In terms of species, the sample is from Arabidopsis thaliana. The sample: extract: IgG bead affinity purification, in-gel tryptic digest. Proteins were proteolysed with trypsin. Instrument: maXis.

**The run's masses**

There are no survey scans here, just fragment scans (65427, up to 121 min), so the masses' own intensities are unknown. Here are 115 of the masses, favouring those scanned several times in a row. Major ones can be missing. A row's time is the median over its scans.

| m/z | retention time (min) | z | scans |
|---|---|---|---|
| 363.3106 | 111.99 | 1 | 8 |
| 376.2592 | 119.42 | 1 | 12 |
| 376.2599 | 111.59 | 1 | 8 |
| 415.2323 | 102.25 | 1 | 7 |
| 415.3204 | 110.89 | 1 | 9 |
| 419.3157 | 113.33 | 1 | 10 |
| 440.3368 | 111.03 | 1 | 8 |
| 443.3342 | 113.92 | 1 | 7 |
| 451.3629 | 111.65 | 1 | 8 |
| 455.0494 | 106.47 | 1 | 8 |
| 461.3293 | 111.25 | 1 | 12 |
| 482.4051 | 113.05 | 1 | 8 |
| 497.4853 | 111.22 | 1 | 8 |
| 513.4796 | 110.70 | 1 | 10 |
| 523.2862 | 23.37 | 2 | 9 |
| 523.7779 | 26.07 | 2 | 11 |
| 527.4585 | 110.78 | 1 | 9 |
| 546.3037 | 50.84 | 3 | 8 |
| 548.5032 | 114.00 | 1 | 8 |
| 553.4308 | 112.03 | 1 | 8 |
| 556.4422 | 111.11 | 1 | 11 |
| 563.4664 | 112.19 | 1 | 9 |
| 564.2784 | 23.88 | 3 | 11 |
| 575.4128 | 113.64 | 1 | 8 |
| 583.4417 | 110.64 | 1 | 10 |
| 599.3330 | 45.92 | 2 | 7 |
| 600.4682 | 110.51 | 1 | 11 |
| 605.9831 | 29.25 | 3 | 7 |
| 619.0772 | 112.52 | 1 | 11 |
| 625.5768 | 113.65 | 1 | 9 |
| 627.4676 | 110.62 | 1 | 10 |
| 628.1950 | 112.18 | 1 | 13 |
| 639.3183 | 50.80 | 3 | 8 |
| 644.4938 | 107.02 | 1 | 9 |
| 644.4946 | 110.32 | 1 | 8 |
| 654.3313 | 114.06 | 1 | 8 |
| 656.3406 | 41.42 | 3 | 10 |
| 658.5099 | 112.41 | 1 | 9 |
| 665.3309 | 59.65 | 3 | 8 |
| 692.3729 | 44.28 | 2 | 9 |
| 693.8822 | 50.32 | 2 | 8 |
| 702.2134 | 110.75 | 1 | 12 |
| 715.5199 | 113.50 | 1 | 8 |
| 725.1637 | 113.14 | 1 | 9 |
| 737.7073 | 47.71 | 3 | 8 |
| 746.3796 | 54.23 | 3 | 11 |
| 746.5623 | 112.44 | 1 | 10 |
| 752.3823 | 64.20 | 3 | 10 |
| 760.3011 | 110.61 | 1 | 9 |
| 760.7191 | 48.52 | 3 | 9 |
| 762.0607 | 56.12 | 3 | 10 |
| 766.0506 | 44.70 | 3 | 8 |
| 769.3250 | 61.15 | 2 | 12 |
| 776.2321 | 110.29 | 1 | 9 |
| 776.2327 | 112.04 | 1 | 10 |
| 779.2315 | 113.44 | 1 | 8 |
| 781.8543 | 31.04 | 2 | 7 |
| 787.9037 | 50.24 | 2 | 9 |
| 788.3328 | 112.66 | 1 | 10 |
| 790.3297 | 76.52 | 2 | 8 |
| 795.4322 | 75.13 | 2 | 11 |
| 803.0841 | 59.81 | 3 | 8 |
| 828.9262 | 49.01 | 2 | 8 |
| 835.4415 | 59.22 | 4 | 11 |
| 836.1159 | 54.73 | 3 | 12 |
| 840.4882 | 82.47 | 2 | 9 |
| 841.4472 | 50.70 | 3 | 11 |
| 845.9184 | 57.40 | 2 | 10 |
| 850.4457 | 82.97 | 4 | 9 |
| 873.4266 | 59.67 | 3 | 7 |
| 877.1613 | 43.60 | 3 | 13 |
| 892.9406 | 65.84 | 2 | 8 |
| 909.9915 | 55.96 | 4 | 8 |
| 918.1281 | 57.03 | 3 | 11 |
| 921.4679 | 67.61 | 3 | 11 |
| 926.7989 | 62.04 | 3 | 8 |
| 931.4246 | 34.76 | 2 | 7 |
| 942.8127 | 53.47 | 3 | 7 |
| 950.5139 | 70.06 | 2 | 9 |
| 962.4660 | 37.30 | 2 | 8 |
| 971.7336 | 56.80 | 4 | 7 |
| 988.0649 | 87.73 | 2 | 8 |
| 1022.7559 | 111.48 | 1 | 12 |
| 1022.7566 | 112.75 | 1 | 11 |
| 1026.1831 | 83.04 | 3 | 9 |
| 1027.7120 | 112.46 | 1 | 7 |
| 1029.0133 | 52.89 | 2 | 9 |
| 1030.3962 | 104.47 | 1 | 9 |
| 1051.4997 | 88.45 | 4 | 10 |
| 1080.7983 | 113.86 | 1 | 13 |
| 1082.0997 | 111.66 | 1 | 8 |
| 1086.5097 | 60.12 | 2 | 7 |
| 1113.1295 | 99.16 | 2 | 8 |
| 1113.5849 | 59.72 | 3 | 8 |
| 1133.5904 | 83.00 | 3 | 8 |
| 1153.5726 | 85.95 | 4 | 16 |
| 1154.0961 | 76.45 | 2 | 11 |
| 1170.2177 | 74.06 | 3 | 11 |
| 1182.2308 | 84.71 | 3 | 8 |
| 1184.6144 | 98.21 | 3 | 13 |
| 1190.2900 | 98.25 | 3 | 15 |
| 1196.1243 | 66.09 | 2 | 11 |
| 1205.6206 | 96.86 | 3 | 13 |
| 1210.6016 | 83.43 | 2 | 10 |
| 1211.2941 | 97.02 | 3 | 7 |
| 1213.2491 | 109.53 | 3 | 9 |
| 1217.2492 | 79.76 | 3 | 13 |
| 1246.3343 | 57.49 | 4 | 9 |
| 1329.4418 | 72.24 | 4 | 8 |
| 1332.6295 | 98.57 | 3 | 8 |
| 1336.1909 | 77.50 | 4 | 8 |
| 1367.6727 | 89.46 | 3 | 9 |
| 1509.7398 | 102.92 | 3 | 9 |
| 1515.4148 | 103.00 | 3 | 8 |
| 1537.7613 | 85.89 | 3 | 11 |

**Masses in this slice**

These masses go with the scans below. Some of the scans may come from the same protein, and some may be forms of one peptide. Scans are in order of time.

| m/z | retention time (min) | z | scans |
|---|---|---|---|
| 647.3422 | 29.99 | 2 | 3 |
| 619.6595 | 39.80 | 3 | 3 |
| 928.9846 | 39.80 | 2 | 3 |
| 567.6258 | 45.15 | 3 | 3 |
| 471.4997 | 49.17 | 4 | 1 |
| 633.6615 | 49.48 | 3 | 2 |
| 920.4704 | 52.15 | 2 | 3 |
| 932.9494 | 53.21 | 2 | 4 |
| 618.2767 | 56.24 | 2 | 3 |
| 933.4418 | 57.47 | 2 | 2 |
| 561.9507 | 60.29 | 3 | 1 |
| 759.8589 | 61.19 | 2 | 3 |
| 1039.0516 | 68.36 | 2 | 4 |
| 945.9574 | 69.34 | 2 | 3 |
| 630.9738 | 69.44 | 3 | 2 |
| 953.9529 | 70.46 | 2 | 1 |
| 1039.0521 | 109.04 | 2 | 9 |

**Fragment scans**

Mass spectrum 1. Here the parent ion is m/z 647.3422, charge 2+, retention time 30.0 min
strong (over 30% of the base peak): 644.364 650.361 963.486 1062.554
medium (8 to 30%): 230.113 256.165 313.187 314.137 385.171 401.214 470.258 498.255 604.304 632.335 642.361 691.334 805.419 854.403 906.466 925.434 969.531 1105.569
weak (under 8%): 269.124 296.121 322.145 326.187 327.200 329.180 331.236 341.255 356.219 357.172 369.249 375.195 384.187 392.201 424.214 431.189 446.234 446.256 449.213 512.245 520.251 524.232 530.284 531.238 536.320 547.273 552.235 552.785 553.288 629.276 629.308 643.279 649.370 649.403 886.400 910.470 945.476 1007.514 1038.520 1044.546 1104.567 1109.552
Sequences that fit:
* ALALAYSGTANNK: secure, 99%
Protein: 26S proteasome non-ATPase regulatory subunit 1 homolog A (RPN2A, O48844) (or a close relative)
Ions assigned: b3 at 256.17; a4 at 341.26; b4 at 369.25; y3 at 375.20; y4 at 446.23; y5 at 547.27; y6 at 604.30; y7 at 691.33; y8 at 854.40; y9 at 925.43; y10 at 1038.52; y11 at 1109.55

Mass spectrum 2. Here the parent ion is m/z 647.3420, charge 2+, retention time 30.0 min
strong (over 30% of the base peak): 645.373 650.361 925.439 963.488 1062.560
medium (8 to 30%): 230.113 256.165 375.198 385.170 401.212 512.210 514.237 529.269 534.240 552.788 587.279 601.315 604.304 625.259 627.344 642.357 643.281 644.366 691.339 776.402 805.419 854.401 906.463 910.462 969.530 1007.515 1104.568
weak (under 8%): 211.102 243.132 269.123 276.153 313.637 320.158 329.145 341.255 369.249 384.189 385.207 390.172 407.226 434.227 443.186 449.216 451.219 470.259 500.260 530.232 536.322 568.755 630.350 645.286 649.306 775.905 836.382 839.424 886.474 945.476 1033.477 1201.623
The same precursor as scan 1 and at about the same time. The peaks in common include that scan's b3, b4, y3, y6, y7, y8 and y9.
Sequences that fit:
* ALALAYSGTANNK: secure, 99%
Protein: 26S proteasome non-ATPase regulatory subunit 1 homolog A (RPN2A, O48844) (or a close relative)
Ions assigned: b3 at 256.17; a4 at 341.26; b4 at 369.25; y3 at 375.20; y5-H2O at 529.27; y6-NH3 at 587.28; y6 at 604.30; y7 at 691.34; y8-H2O at 836.38; y8 at 854.40; y9 at 925.44

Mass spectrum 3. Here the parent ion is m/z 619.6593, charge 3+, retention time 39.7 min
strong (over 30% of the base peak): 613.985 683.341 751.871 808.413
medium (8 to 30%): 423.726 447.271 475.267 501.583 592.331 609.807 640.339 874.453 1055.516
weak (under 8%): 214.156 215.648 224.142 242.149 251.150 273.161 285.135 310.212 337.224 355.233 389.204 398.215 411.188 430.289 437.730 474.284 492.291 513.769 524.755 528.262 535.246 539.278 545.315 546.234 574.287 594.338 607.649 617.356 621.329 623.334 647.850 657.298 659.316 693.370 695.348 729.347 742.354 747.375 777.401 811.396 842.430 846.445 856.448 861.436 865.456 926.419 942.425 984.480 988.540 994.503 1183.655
Sequences that fit:
* QLLHFAVSDVSDDVRR: secure, 99%
Protein: 26S proteasome non-ATPase regulatory subunit 1 homolog A (RPN2A, O48844) (or a close relative)
Ions assigned: a2 at 214.16; y3^2 at 215.65; b2-H2O at 224.14; b2 at 242.15; internal-LH at 251.15; y4^2 at 273.16; internal-HF at 285.14; b3-H2O at 337.22; b3 at 355.23; internal-LHF at 398.22; y7^2 at 423.73; y3 at 430.29; b4-H2O at 474.28; b4-NH3 at 475.27; b4 at 492.29; y13^3 at 501.58; y9^2 at 524.76; y14^3 at 539.28; y4 at 545.32; y10^2 at 574.29; y11^2 at 609.81; p-NH3^3 at 613.99; y12^2 at 683.34; b6-NH3 at 693.37; y6 at 747.38; y13^2 at 751.87; y14^2 at 808.41; y7 at 846.45; y15-NH3^2 at 856.45; b9-NH3 at 994.50

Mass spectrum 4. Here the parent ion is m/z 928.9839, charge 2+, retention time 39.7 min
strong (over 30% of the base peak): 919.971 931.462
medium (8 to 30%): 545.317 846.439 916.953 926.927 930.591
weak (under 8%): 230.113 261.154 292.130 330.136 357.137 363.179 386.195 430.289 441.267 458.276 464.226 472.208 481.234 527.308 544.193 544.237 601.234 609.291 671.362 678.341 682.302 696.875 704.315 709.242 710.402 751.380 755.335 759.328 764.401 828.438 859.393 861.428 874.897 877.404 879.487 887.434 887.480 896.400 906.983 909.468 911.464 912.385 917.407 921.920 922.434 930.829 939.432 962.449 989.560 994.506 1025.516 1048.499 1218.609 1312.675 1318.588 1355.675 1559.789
Same neutral mass as scan 3, at another charge and at about the same time. The peaks in common include that scan's y3, y4 and y7.
Sequences that fit:
* QLLHFAVSDVSDDVRR: probable, 85%
* something unlisted: outside chance, 15%
Protein: 26S proteasome non-ATPase regulatory subunit 1 homolog A (RPN2A, O48844) (or a close relative)
Ions assigned: y3 at 430.29; y8^2 at 481.23; y4-H2O at 527.31; y4 at 545.32; b6 at 710.40; y7-H2O at 828.44; y7 at 846.44; b8-NH3 at 879.49; p-H2O^2 at 919.97; b9-NH3 at 994.51; y9 at 1048.50; y11 at 1218.61; b12 at 1312.68

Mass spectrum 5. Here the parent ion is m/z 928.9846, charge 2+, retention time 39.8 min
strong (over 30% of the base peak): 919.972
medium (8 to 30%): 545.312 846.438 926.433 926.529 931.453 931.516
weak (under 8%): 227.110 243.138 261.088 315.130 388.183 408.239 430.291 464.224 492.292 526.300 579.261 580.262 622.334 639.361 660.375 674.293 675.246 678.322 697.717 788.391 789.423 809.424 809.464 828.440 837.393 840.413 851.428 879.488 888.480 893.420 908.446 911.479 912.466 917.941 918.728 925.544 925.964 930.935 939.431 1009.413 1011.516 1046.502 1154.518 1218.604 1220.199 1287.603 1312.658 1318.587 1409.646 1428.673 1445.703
The same precursor as scan 4 and at about the same time. The peaks in common include scan 4's b12, y3, y4, y7 and y11.
Sequences that fit:
* QLLHFAVSDVSDDVRR: probable, 90%
Protein: 26S proteasome non-ATPase regulatory subunit 1 homolog A (RPN2A, O48844) (or a close relative)
Ions assigned: y3 at 430.29; b4 at 492.29; y4 at 545.31; b5-NH3 at 622.33; b5 at 639.36; b7 at 809.46; y7-H2O at 828.44; y7 at 846.44; p-H2O^2 at 919.97; b9 at 1011.52; y11 at 1218.60; b12 at 1312.66; b13-H2O at 1409.65

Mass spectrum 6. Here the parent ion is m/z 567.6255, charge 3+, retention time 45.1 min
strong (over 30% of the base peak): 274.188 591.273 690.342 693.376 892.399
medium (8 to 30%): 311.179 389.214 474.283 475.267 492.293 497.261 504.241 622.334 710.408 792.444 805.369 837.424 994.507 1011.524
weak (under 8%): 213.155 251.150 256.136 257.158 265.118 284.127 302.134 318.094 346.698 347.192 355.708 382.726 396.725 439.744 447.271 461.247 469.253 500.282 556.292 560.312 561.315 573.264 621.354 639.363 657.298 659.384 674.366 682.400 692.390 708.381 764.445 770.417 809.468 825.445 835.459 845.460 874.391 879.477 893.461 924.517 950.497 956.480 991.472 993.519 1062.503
Compared with scan 4, this peptide measures about 156.10 Da lighter. Shifted by that mass: scan 4's y3 to 274.19 (y2 here), y4 to 389.21 (y3 here), y7 to 690.34 (y6 here), y9 to 892.40 (y8 here), y11 to 1062.50 (y10 here).
Sequences that fit:
* QLLHFAVSDVSDDVR: secure, 99%
Protein: 26S proteasome non-ATPase regulatory subunit 1 homolog A (RPN2A, O48844) (or a close relative)
Ions assigned: internal-LH at 251.15; y2-NH3 at 257.16; y2 at 274.19; internal-VSD-H2O at 284.13; internal-VSD at 302.13; b5-H2O^2 at 311.18; internal-SDD at 318.09; b6-H2O^2 at 346.70; b6-NH3^2 at 347.19; b6^2 at 355.71; y3 at 389.21; b7-NH3^2 at 396.73; b8-H2O^2 at 439.74; internal-LHFA at 469.25; b4-H2O at 474.28; b4-NH3 at 475.27; b4 at 492.29; b9-H2O^2 at 497.26; y4 at 504.24; y5-H2O at 573.26; y5 at 591.27; b5-H2O at 621.35; b5-NH3 at 622.33; b5 at 639.36; y6 at 690.34; b6-H2O at 692.39; b6-NH3 at 693.38; b7-NH3 at 792.44; y7 at 805.37; b7 at 809.47; y8-H2O at 874.39; b8-NH3 at 879.48; y8 at 892.40; y9 at 991.47; b9-H2O at 993.52; b9-NH3 at 994.51; b9 at 1011.52; y10 at 1062.50

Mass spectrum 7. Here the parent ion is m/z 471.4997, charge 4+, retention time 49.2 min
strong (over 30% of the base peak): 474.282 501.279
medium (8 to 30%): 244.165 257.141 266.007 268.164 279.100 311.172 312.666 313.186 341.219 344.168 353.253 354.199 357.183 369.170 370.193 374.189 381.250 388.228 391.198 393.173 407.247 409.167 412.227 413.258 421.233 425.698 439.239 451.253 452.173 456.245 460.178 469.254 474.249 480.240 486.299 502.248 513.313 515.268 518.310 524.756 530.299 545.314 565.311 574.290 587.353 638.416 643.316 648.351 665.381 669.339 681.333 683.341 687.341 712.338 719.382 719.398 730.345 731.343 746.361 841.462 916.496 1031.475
Against scan 3, this peptide measures about 26.01 Da heavier. Recurring here: scan 3's y4, y9^2, y10^2 and y12^2. Shifted by that mass: scan 3's b2 to 268.16, b3 to 381.25, b4 to 518.31.
Sequences that fit:
* [Delta:H(2)C(2)]-QLLHFAVSDVSDDVRR: probable, 85%
* something unlisted: outside chance, 15%
Protein: 26S proteasome non-ATPase regulatory subunit 1 homolog A (RPN2A, O48844) (or a close relative)
Ions assigned: b2 at 268.16; a3 at 353.25; y6^2 at 374.19; b3 at 381.25; y3-NH3 at 413.26; internal-LHFA at 469.25; b4-NH3 at 501.28; b4 at 518.31; y9^2 at 524.76; y4 at 545.31; y10^2 at 574.29; y5-NH3 at 643.32; b5-NH3 at 648.35; b5 at 665.38; y12^2 at 683.34; b6-NH3 at 719.38; y6-NH3 at 730.35; y9-NH3 at 1031.48

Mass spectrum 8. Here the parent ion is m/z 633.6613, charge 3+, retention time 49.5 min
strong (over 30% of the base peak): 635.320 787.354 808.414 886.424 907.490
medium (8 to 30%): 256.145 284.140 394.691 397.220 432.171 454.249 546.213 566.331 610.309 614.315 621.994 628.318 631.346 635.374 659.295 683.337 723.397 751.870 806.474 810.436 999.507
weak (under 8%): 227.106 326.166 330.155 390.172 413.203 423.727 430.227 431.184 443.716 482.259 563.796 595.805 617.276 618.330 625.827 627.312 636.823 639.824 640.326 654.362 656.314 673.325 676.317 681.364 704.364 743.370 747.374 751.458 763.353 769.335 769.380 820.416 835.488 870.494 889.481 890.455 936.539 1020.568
Sequences that fit:
* [Acetyl]-QLLHFAVSDVSDDVRR: outside chance, 35%
* something unlisted: favoured, 65%
Protein: 26S proteasome non-ATPase regulatory subunit 1 homolog A (RPN2A, O48844) (or a close relative), if the peptide is right
Ions assigned: y7^2 at 423.73; b5 at 681.36; y12^2 at 683.34; y13-NH3^2 at 743.37; y6 at 747.37; y13^2 at 751.87; y14^2 at 808.41

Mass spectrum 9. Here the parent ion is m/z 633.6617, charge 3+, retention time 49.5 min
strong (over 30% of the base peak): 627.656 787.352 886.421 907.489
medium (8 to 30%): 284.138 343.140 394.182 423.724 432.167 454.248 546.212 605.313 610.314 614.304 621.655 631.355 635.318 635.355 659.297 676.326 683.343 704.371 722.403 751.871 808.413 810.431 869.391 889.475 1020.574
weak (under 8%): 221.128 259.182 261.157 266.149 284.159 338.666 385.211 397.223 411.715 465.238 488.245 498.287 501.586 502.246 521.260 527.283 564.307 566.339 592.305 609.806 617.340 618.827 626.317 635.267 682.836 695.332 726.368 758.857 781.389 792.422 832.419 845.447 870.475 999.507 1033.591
Sequences that fit:
* [Acetyl]-QLLHFAVSDVSDDVRR: outside chance, 30%
* something unlisted: favoured, 70%
Protein: 26S proteasome non-ATPase regulatory subunit 1 homolog A (RPN2A, O48844) (or a close relative), if the peptide is right
Ions assigned: b2-H2O at 266.15; b2 at 284.16; y7^2 at 423.72; y13^3 at 501.59; y11^2 at 609.81; p-H2O^3 at 627.66; y12^2 at 683.34; y13^2 at 751.87; y14^2 at 808.41

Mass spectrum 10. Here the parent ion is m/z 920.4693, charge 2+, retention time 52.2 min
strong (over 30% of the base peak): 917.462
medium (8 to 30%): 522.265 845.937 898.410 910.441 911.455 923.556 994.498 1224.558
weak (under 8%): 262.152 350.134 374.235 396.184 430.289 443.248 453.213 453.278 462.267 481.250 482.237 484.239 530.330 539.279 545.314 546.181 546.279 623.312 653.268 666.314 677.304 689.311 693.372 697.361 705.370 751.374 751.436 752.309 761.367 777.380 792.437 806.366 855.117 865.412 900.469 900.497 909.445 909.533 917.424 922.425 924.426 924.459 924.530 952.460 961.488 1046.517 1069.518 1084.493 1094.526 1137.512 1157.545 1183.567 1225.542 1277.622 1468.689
Against scan 4, this peptide measures about 17.03 Da lighter. Shared peaks include that scan's y3 and y4. Moved by the same mass: that scan's b6 to 693.37.
Sequences that fit:
* [Gln->pyro-Glu]-QLLHFAVSDVSDDVRR: probable, 90%
Protein: 26S proteasome non-ATPase regulatory subunit 1 homolog A (RPN2A, O48844) (or a close relative)
Ions assigned: y3 at 430.29; y4 at 545.31; b6 at 693.37; b7 at 792.44; p-H2O^2 at 911.46; b9 at 994.50; b12-H2O at 1277.62
Likely co-fragmented peptide: ATISEIMDLNQTPSYR (2+, m/z 919.95): y4 at 522.27; y5 at 623.31; y6 at 751.37; y7 at 865.41

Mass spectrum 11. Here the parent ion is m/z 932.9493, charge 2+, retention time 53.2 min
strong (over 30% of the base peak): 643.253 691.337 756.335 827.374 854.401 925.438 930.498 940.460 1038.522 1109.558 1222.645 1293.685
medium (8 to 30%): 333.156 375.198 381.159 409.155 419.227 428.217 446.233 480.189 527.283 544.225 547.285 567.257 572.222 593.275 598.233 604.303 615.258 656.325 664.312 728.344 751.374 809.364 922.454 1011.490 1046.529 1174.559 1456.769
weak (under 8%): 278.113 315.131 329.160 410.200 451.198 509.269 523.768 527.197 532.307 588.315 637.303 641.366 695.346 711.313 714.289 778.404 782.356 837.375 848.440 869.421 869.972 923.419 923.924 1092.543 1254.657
Relative to scan 1, this peptide measures about 571.21 Da heavier. Shared peaks include scan 1's y4, y5, y6, y7, y8, y9, y10 and y11. Moved by the same mass: that scan's b3 to 827.37 (b8 here), b4 to 940.46 (b9 here).
Sequences that fit:
* YGGMYALALAYSGTANNK: secure, 99%
Protein: 26S proteasome non-ATPase regulatory subunit 1 homolog A (RPN2A, O48844) (or a close relative)
Ions assigned: b3 at 278.11; y3 at 375.20; a4 at 381.16; b4 at 409.16; internal-YALA at 419.23; y4 at 446.23; a5 at 544.23; y5 at 547.29; b5 at 572.22; y6 at 604.30; a6 at 615.26; b6 at 643.25; y7 at 691.34; a7 at 728.34; b7 at 756.34; b8-H2O at 809.36; b8 at 827.37; y8-NH3 at 837.38; y8 at 854.40; b9-H2O at 922.45; y9 at 925.44; b9 at 940.46; b10 at 1011.49; y10 at 1038.52; y11-NH3 at 1092.54; y11 at 1109.56; b11 at 1174.56; y12 at 1222.65; y13 at 1293.69

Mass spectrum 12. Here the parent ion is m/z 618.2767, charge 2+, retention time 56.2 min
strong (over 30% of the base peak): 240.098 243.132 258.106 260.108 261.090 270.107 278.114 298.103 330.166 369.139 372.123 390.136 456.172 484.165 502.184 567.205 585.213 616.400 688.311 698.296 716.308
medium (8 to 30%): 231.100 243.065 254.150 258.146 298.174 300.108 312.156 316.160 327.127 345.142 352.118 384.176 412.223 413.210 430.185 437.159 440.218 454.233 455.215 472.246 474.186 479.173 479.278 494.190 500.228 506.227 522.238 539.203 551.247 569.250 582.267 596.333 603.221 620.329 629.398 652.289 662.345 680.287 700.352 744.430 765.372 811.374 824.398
Sequences that fit:
* EEGADTLIEQM: probable, 85%
* something unlisted: outside chance, 15%
Protein: 26S proteasome non-ATPase regulatory subunit 1 homolog A (RPN2A, O48844) (or a close relative)
Ions assigned: a2 at 231.10; internal-EGA-H2O at 240.10; internal-EGA at 258.11; y2-H2O at 260.11; y2-NH3 at 261.09; y2 at 278.11; b3-H2O at 298.10; internal-DTL-H2O at 312.16; internal-DTL at 330.17; internal-GADT at 345.14; b4-H2O at 369.14; y3-NH3 at 390.14; a5 at 474.19; b5-H2O at 484.17; b5 at 502.18; b6-H2O at 585.21; b6 at 603.22; a7 at 688.31; b7-H2O at 698.30; b7 at 716.31; b8-H2O at 811.37

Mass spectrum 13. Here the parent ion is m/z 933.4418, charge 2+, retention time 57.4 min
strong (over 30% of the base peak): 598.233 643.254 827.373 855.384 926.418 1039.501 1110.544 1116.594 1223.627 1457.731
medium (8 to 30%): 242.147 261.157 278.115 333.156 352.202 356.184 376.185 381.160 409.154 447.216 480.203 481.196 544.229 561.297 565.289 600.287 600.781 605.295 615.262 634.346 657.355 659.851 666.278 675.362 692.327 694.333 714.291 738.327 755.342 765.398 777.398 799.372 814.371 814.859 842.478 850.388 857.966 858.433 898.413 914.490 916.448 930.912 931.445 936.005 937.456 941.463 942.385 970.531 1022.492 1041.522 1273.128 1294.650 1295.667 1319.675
Relative to scan 11, this peptide measures about 0.98 Da heavier. The peaks in common include that scan's b3, b4, b6 and b8. Shifted by that mass: that scan's y3 to 376.19, y4 to 447.22, y6 to 605.30, y7 to 692.33, y8 to 855.38.
Sequences that fit:
* YGGMYALALAYSGTAN[Deamidated]NK: probable, 90%
* YGGMYALALAYSGTANN[Deamidated]K: outside chance, 10%
Protein: 26S proteasome non-ATPase regulatory subunit 1 homolog A (RPN2A, O48844) (or a close relative)
Ions assigned (best match): y2 at 261.16; b3 at 278.12; y3 at 376.19; a4 at 381.16; b4 at 409.15; y4 at 447.22; y6 at 605.30; a6 at 615.26; b6 at 643.25; y7 at 692.33; b7-H2O at 738.33; b8 at 827.37; y8 at 855.38; y9 at 926.42; y10-NH3 at 1022.49; y10 at 1039.50; y11 at 1110.54; y12 at 1223.63; y13 at 1294.65; y14 at 1457.73

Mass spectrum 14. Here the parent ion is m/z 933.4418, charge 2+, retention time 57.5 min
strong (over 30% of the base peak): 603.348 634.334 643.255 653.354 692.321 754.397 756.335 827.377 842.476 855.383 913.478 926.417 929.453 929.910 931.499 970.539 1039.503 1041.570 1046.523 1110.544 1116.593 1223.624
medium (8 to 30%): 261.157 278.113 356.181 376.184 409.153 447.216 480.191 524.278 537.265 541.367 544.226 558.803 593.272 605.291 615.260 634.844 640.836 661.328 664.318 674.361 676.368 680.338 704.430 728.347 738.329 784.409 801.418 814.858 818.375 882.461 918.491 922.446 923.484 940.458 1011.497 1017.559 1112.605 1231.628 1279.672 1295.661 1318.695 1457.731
The same precursor as scan 13 and at about the same time. The peaks in common include scan 13's y6, y7, y8, y9, y10, y11, y12 and y14.
Sequences that fit:
* YGGMYALALAYSGTAN[Deamidated]NK: favoured, 80%
* YGGMYALALAYSGTANN[Deamidated]K: outside chance, 20%
Protein: 26S proteasome non-ATPase regulatory subunit 1 homolog A (RPN2A, O48844) (or a close relative)
Ions assigned (best match): y2 at 261.16; b3 at 278.11; y3 at 376.18; b4 at 409.15; y4 at 447.22; y6 at 605.29; a6 at 615.26; b6 at 643.26; y7 at 692.32; a7 at 728.35; b7-H2O at 738.33; b7 at 756.34; b8 at 827.38; y8 at 855.38; b9-H2O at 922.45; y9 at 926.42; b9 at 940.46; b10 at 1011.50; y10 at 1039.50; y11 at 1110.54; y12 at 1223.62; y14 at 1457.73

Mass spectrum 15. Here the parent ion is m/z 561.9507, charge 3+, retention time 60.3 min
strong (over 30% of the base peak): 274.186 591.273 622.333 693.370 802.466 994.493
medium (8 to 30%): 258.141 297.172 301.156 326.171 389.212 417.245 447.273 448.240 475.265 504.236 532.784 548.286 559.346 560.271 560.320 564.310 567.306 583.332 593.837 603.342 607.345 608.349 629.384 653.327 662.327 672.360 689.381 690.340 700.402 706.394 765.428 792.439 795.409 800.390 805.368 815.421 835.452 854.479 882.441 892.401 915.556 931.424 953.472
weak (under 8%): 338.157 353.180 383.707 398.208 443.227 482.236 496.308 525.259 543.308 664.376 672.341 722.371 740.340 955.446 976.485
Relative to scan 6, this peptide measures about 17.02 Da lighter. Recurring here: scan 6's y2, y3, y4, y5, y6, y7 and y8. Shifted by that mass: that scan's b4 to 475.27, b5 to 622.33, b7 to 792.44, b9 to 994.49.
Sequences that fit:
* [Gln->pyro-Glu]-QLLHFAVSDVSDDVR: secure, 99%
Protein: 26S proteasome non-ATPase regulatory subunit 1 homolog A (RPN2A, O48844) (or a close relative)
Ions assigned: y2 at 274.19; y3 at 389.21; a4 at 447.27; b4 at 475.27; y4 at 504.24; y5 at 591.27; b5 at 622.33; y6 at 690.34; b6 at 693.37; b7 at 792.44; y7 at 805.37; y8 at 892.40; b9-H2O at 976.49; b9 at 994.49

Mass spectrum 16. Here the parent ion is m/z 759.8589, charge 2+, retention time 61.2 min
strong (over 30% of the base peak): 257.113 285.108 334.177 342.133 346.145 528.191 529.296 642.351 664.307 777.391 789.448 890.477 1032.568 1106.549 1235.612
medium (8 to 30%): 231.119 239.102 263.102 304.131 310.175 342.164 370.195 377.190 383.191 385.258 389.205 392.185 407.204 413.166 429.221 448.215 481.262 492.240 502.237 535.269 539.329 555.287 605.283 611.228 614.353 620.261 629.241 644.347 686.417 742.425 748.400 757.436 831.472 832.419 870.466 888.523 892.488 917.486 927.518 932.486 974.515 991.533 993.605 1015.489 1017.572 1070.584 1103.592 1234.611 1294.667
Sequences that fit:
* [Delta:H(2)C(2)]-EEGADTLIEQMTR: probable, 90%
Protein: 26S proteasome non-ATPase regulatory subunit 1 homolog A (RPN2A, O48844) (or a close relative)
Ions assigned: a2 at 257.11; b2 at 285.11; b3 at 342.13; y6^2 at 389.21; y3 at 407.20; b4 at 413.17; b5 at 528.19; y4 at 535.27; b6-H2O at 611.23; b6 at 629.24; y5 at 664.31; y6 at 777.39; y7 at 890.48; y8 at 991.53; y9 at 1106.55; y11 at 1234.61

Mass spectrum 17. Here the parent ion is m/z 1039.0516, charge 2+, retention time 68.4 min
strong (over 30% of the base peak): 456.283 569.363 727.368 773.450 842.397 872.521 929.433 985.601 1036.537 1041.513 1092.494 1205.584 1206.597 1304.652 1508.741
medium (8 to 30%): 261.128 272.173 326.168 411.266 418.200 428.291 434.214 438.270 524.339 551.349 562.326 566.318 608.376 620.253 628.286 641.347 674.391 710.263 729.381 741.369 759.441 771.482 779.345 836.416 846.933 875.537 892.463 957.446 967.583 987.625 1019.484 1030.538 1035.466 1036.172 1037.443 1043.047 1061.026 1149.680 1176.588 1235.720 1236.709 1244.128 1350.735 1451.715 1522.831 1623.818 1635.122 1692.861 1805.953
Sequences that fit:
* TAVLALGFVLYSDPEQTPR: secure, 99%
Protein: 26S proteasome non-ATPase regulatory subunit 1 homolog A (RPN2A, O48844) (or a close relative)
Ions assigned: y2 at 272.17; a5 at 428.29; b5-H2O at 438.27; b5 at 456.28; b6-H2O at 551.35; b6 at 569.36; b7-H2O at 608.38; y6 at 727.37; b8 at 773.45; y7 at 842.40; y15^2 at 846.93; b9 at 872.52; y8 at 929.43; b10-H2O at 967.58; b10 at 985.60; p-NH3^2 at 1030.54; y9 at 1092.49; y10 at 1205.58; y10 isotope at 1206.60; b12 at 1235.72; y11 at 1304.65; b13 at 1350.74; y12 at 1451.72; y13 at 1508.74; y15 at 1692.86; b17 at 1805.95

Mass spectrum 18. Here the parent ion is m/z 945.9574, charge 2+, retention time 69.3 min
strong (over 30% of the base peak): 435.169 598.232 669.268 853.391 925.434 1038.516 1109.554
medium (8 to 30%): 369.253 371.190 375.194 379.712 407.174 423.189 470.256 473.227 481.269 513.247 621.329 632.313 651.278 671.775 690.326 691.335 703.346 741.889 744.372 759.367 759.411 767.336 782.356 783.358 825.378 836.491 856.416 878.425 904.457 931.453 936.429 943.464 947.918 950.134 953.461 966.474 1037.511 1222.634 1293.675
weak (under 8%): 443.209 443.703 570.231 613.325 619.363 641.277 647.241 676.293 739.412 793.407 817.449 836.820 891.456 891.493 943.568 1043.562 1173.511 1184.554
Compared with scan 11, this peptide measures about 26.02 Da heavier. Shared peaks include that scan's y3, y7, y9, y10, y11, y12 and y13. Shifted by that mass: that scan's b4 to 435.17, b5 to 598.23, b6 to 669.27, b7 to 782.36, b8 to 853.39.
Sequences that fit:
* [Delta:H(2)C(2)]-YGGMYALALAYSGTANNK: probable, 90%
Protein: 26S proteasome non-ATPase regulatory subunit 1 homolog A (RPN2A, O48844) (or a close relative)
Ions assigned: y3 at 375.19; a4 at 407.17; b4 at 435.17; b5 at 598.23; a6 at 641.28; b6 at 669.27; y7 at 691.34; b7 at 782.36; b8 at 853.39; y9 at 925.43; b9 at 966.47; b10 at 1037.51; y10 at 1038.52; y11 at 1109.55; y12 at 1222.63; y13 at 1293.68

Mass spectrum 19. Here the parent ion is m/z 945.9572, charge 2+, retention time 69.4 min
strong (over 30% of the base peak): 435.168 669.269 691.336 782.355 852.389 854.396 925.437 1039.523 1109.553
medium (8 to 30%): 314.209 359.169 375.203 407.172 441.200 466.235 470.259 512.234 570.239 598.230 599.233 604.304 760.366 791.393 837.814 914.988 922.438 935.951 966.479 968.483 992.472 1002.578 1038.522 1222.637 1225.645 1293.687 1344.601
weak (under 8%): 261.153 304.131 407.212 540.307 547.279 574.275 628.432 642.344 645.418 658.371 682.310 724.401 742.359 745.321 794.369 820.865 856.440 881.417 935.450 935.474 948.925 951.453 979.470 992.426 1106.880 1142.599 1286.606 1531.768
The same precursor as scan 18 and at about the same time. Recurring here: that scan's b9, y3, y7, y9, y10, y11, y12 and y13.
Sequences that fit:
* [Delta:H(2)C(2)]-YGGMYALALAYSGTANNK: probable, 90%
Protein: 26S proteasome non-ATPase regulatory subunit 1 homolog A (RPN2A, O48844) (or a close relative)
Ions assigned: y2 at 261.15; b3 at 304.13; y3 at 375.20; a4 at 407.17; b4 at 435.17; y5 at 547.28; a5 at 570.24; b5 at 598.23; y6 at 604.30; b6 at 669.27; y7 at 691.34; b7 at 782.36; y8 at 854.40; y9 at 925.44; b9 at 966.48; y10 at 1038.52; y11 at 1109.55; y12 at 1222.64; y13 at 1293.69

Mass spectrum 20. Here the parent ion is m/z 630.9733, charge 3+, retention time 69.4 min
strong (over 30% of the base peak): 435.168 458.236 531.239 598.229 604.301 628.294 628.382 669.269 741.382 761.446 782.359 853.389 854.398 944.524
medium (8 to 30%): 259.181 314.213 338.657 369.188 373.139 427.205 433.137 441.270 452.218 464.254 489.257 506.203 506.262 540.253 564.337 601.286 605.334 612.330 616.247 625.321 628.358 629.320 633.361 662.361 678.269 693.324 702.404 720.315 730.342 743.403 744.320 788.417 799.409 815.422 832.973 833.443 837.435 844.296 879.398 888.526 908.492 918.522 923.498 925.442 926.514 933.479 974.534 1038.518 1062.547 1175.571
Sequences that fit:
* [Delta:H(2)C(2)]-YGGMYALALAYSGTANNK: uncertain, 40%
* something unlisted: uncertain, 60%
Protein: 26S proteasome non-ATPase regulatory subunit 1 homolog A (RPN2A, O48844) (or a close relative), if the peptide is right
Ions assigned: b4 at 435.17; b5 at 598.23; y6 at 604.30; b6 at 669.27; b7 at 782.36; b8 at 853.39; y8 at 854.40; y9 at 925.44; y10 at 1038.52

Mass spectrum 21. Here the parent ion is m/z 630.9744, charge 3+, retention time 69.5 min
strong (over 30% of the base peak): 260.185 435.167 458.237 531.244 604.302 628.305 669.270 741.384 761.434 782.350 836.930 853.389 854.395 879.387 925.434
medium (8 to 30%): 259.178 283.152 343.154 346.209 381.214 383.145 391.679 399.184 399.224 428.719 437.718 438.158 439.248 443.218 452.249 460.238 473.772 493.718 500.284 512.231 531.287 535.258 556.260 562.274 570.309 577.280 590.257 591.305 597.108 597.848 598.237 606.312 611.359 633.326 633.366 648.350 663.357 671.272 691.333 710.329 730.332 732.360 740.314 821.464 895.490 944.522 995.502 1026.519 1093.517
The same neutral mass as scan 18, in a different charge state and at about the same time. Recurring here: scan 18's b4, b5, b6, b7, b8, y7 and y9.
Sequences that fit:
* [Delta:H(2)C(2)]-YGGMYALALAYSGTANNK: probable, 85%
* something unlisted: outside chance, 15%
Protein: 26S proteasome non-ATPase regulatory subunit 1 homolog A (RPN2A, O48844) (or a close relative)
Ions assigned: b4 at 435.17; b5 at 598.24; y6 at 604.30; b6 at 669.27; y7 at 691.33; b7 at 782.35; b8 at 853.39; y8 at 854.40; y9 at 925.43

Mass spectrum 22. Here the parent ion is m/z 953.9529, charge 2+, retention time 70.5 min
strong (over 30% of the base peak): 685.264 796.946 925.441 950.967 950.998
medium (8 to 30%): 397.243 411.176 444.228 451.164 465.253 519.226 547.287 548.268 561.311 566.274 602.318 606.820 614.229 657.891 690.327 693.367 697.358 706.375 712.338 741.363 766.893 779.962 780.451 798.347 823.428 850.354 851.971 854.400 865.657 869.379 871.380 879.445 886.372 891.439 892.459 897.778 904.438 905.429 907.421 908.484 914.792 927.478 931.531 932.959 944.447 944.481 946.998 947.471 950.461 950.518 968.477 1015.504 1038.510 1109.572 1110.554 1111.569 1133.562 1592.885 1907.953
Sequences that fit:
* [Acetyl]-YGGMYALALAYSGTANNK: uncertain, 40%
* something unlisted: uncertain, 60%
Protein: 26S proteasome non-ATPase regulatory subunit 1 homolog A (RPN2A, O48844) (or a close relative), if the peptide is right
Ions assigned: b4 at 451.16; y5 at 547.29; b5 at 614.23; b6 at 685.26; b7 at 798.35; y8 at 854.40; b8 at 869.38; y9-H2O at 907.42; y9 at 925.44; y10 at 1038.51; y11 at 1109.57

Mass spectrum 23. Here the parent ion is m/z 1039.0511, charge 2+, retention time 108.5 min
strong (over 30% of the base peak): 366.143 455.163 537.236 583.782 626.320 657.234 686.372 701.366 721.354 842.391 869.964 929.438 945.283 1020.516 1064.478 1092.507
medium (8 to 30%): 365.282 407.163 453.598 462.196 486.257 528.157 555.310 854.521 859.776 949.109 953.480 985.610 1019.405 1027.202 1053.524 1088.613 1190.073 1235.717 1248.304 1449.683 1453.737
The same precursor as scan 17, but 40 min later. Shared peaks include scan 17's b10, b12, y7, y8 and y9.
Sequences that fit:
* TAVLALGFVLYSDPEQTPR: uncertain, 60%
* something unlisted: uncertain, 40%
Protein: 26S proteasome non-ATPase regulatory subunit 1 homolog A (RPN2A, O48844) (or a close relative), if the peptide is right
Ions assigned: y7 at 842.39; b9-H2O at 854.52; y8 at 929.44; b10 at 985.61; y9 at 1092.51; b12 at 1235.72

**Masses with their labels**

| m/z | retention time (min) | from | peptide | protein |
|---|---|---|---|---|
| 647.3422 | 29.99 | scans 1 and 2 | ALALAYSGTANNK | RPN2A (or a close relative) |
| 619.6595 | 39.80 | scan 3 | QLLHFAVSDVSDDVRR | RPN2A (or a close relative) |
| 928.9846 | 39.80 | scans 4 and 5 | QLLHFAVSDVSDDVRR | RPN2A (or a close relative) |
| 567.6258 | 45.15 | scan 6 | QLLHFAVSDVSDDVR | RPN2A (or a close relative) |
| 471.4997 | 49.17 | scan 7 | [Delta:H(2)C(2)]-QLLHFAVSDVSDDVRR | RPN2A (or a close relative) |
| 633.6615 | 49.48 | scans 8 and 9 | [Acetyl]-QLLHFAVSDVSDDVRR (only a guess) | RPN2A (or a close relative), if the peptide is right |
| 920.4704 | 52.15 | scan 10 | [Gln->pyro-Glu]-QLLHFAVSDVSDDVRR | RPN2A (or a close relative) |
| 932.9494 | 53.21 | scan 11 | YGGMYALALAYSGTANNK | RPN2A (or a close relative) |
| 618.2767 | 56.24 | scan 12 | EEGADTLIEQM | RPN2A (or a close relative) |
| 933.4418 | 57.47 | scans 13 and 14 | YGGMYALALAYSGTAN[Deamidated]NK (site uncertain) | RPN2A (or a close relative) |
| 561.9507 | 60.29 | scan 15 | [Gln->pyro-Glu]-QLLHFAVSDVSDDVR | RPN2A (or a close relative) |
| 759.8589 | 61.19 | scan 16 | [Delta:H(2)C(2)]-EEGADTLIEQMTR | RPN2A (or a close relative) |
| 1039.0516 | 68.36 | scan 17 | TAVLALGFVLYSDPEQTPR | RPN2A (or a close relative) |
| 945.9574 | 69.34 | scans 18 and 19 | [Delta:H(2)C(2)]-YGGMYALALAYSGTANNK | RPN2A (or a close relative) |
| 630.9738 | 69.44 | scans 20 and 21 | [Delta:H(2)C(2)]-YGGMYALALAYSGTANNK | RPN2A (or a close relative) |
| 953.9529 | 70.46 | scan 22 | [Acetyl]-YGGMYALALAYSGTANNK (only a guess) | RPN2A (or a close relative), if the peptide is right |
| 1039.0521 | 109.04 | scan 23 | TAVLALGFVLYSDPEQTPR (uncertain) | RPN2A (or a close relative), if the peptide is right |

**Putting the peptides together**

- Scans 1, 2, 3, 4, 5, 6, 7, 10, 11, 12, 13, 14, 15, 16, 17, 18, 19 and 21: 7 peptides of 26S proteasome non-ATPase regulatory subunit 1 homolog A (RPN2A, O48844). These scans cover residues 570-582, 590-607 and 611-645 of its 1004 residues. Each could also come from a close relative. Scans 8, 9, 20, 22 and 23 may belong here too.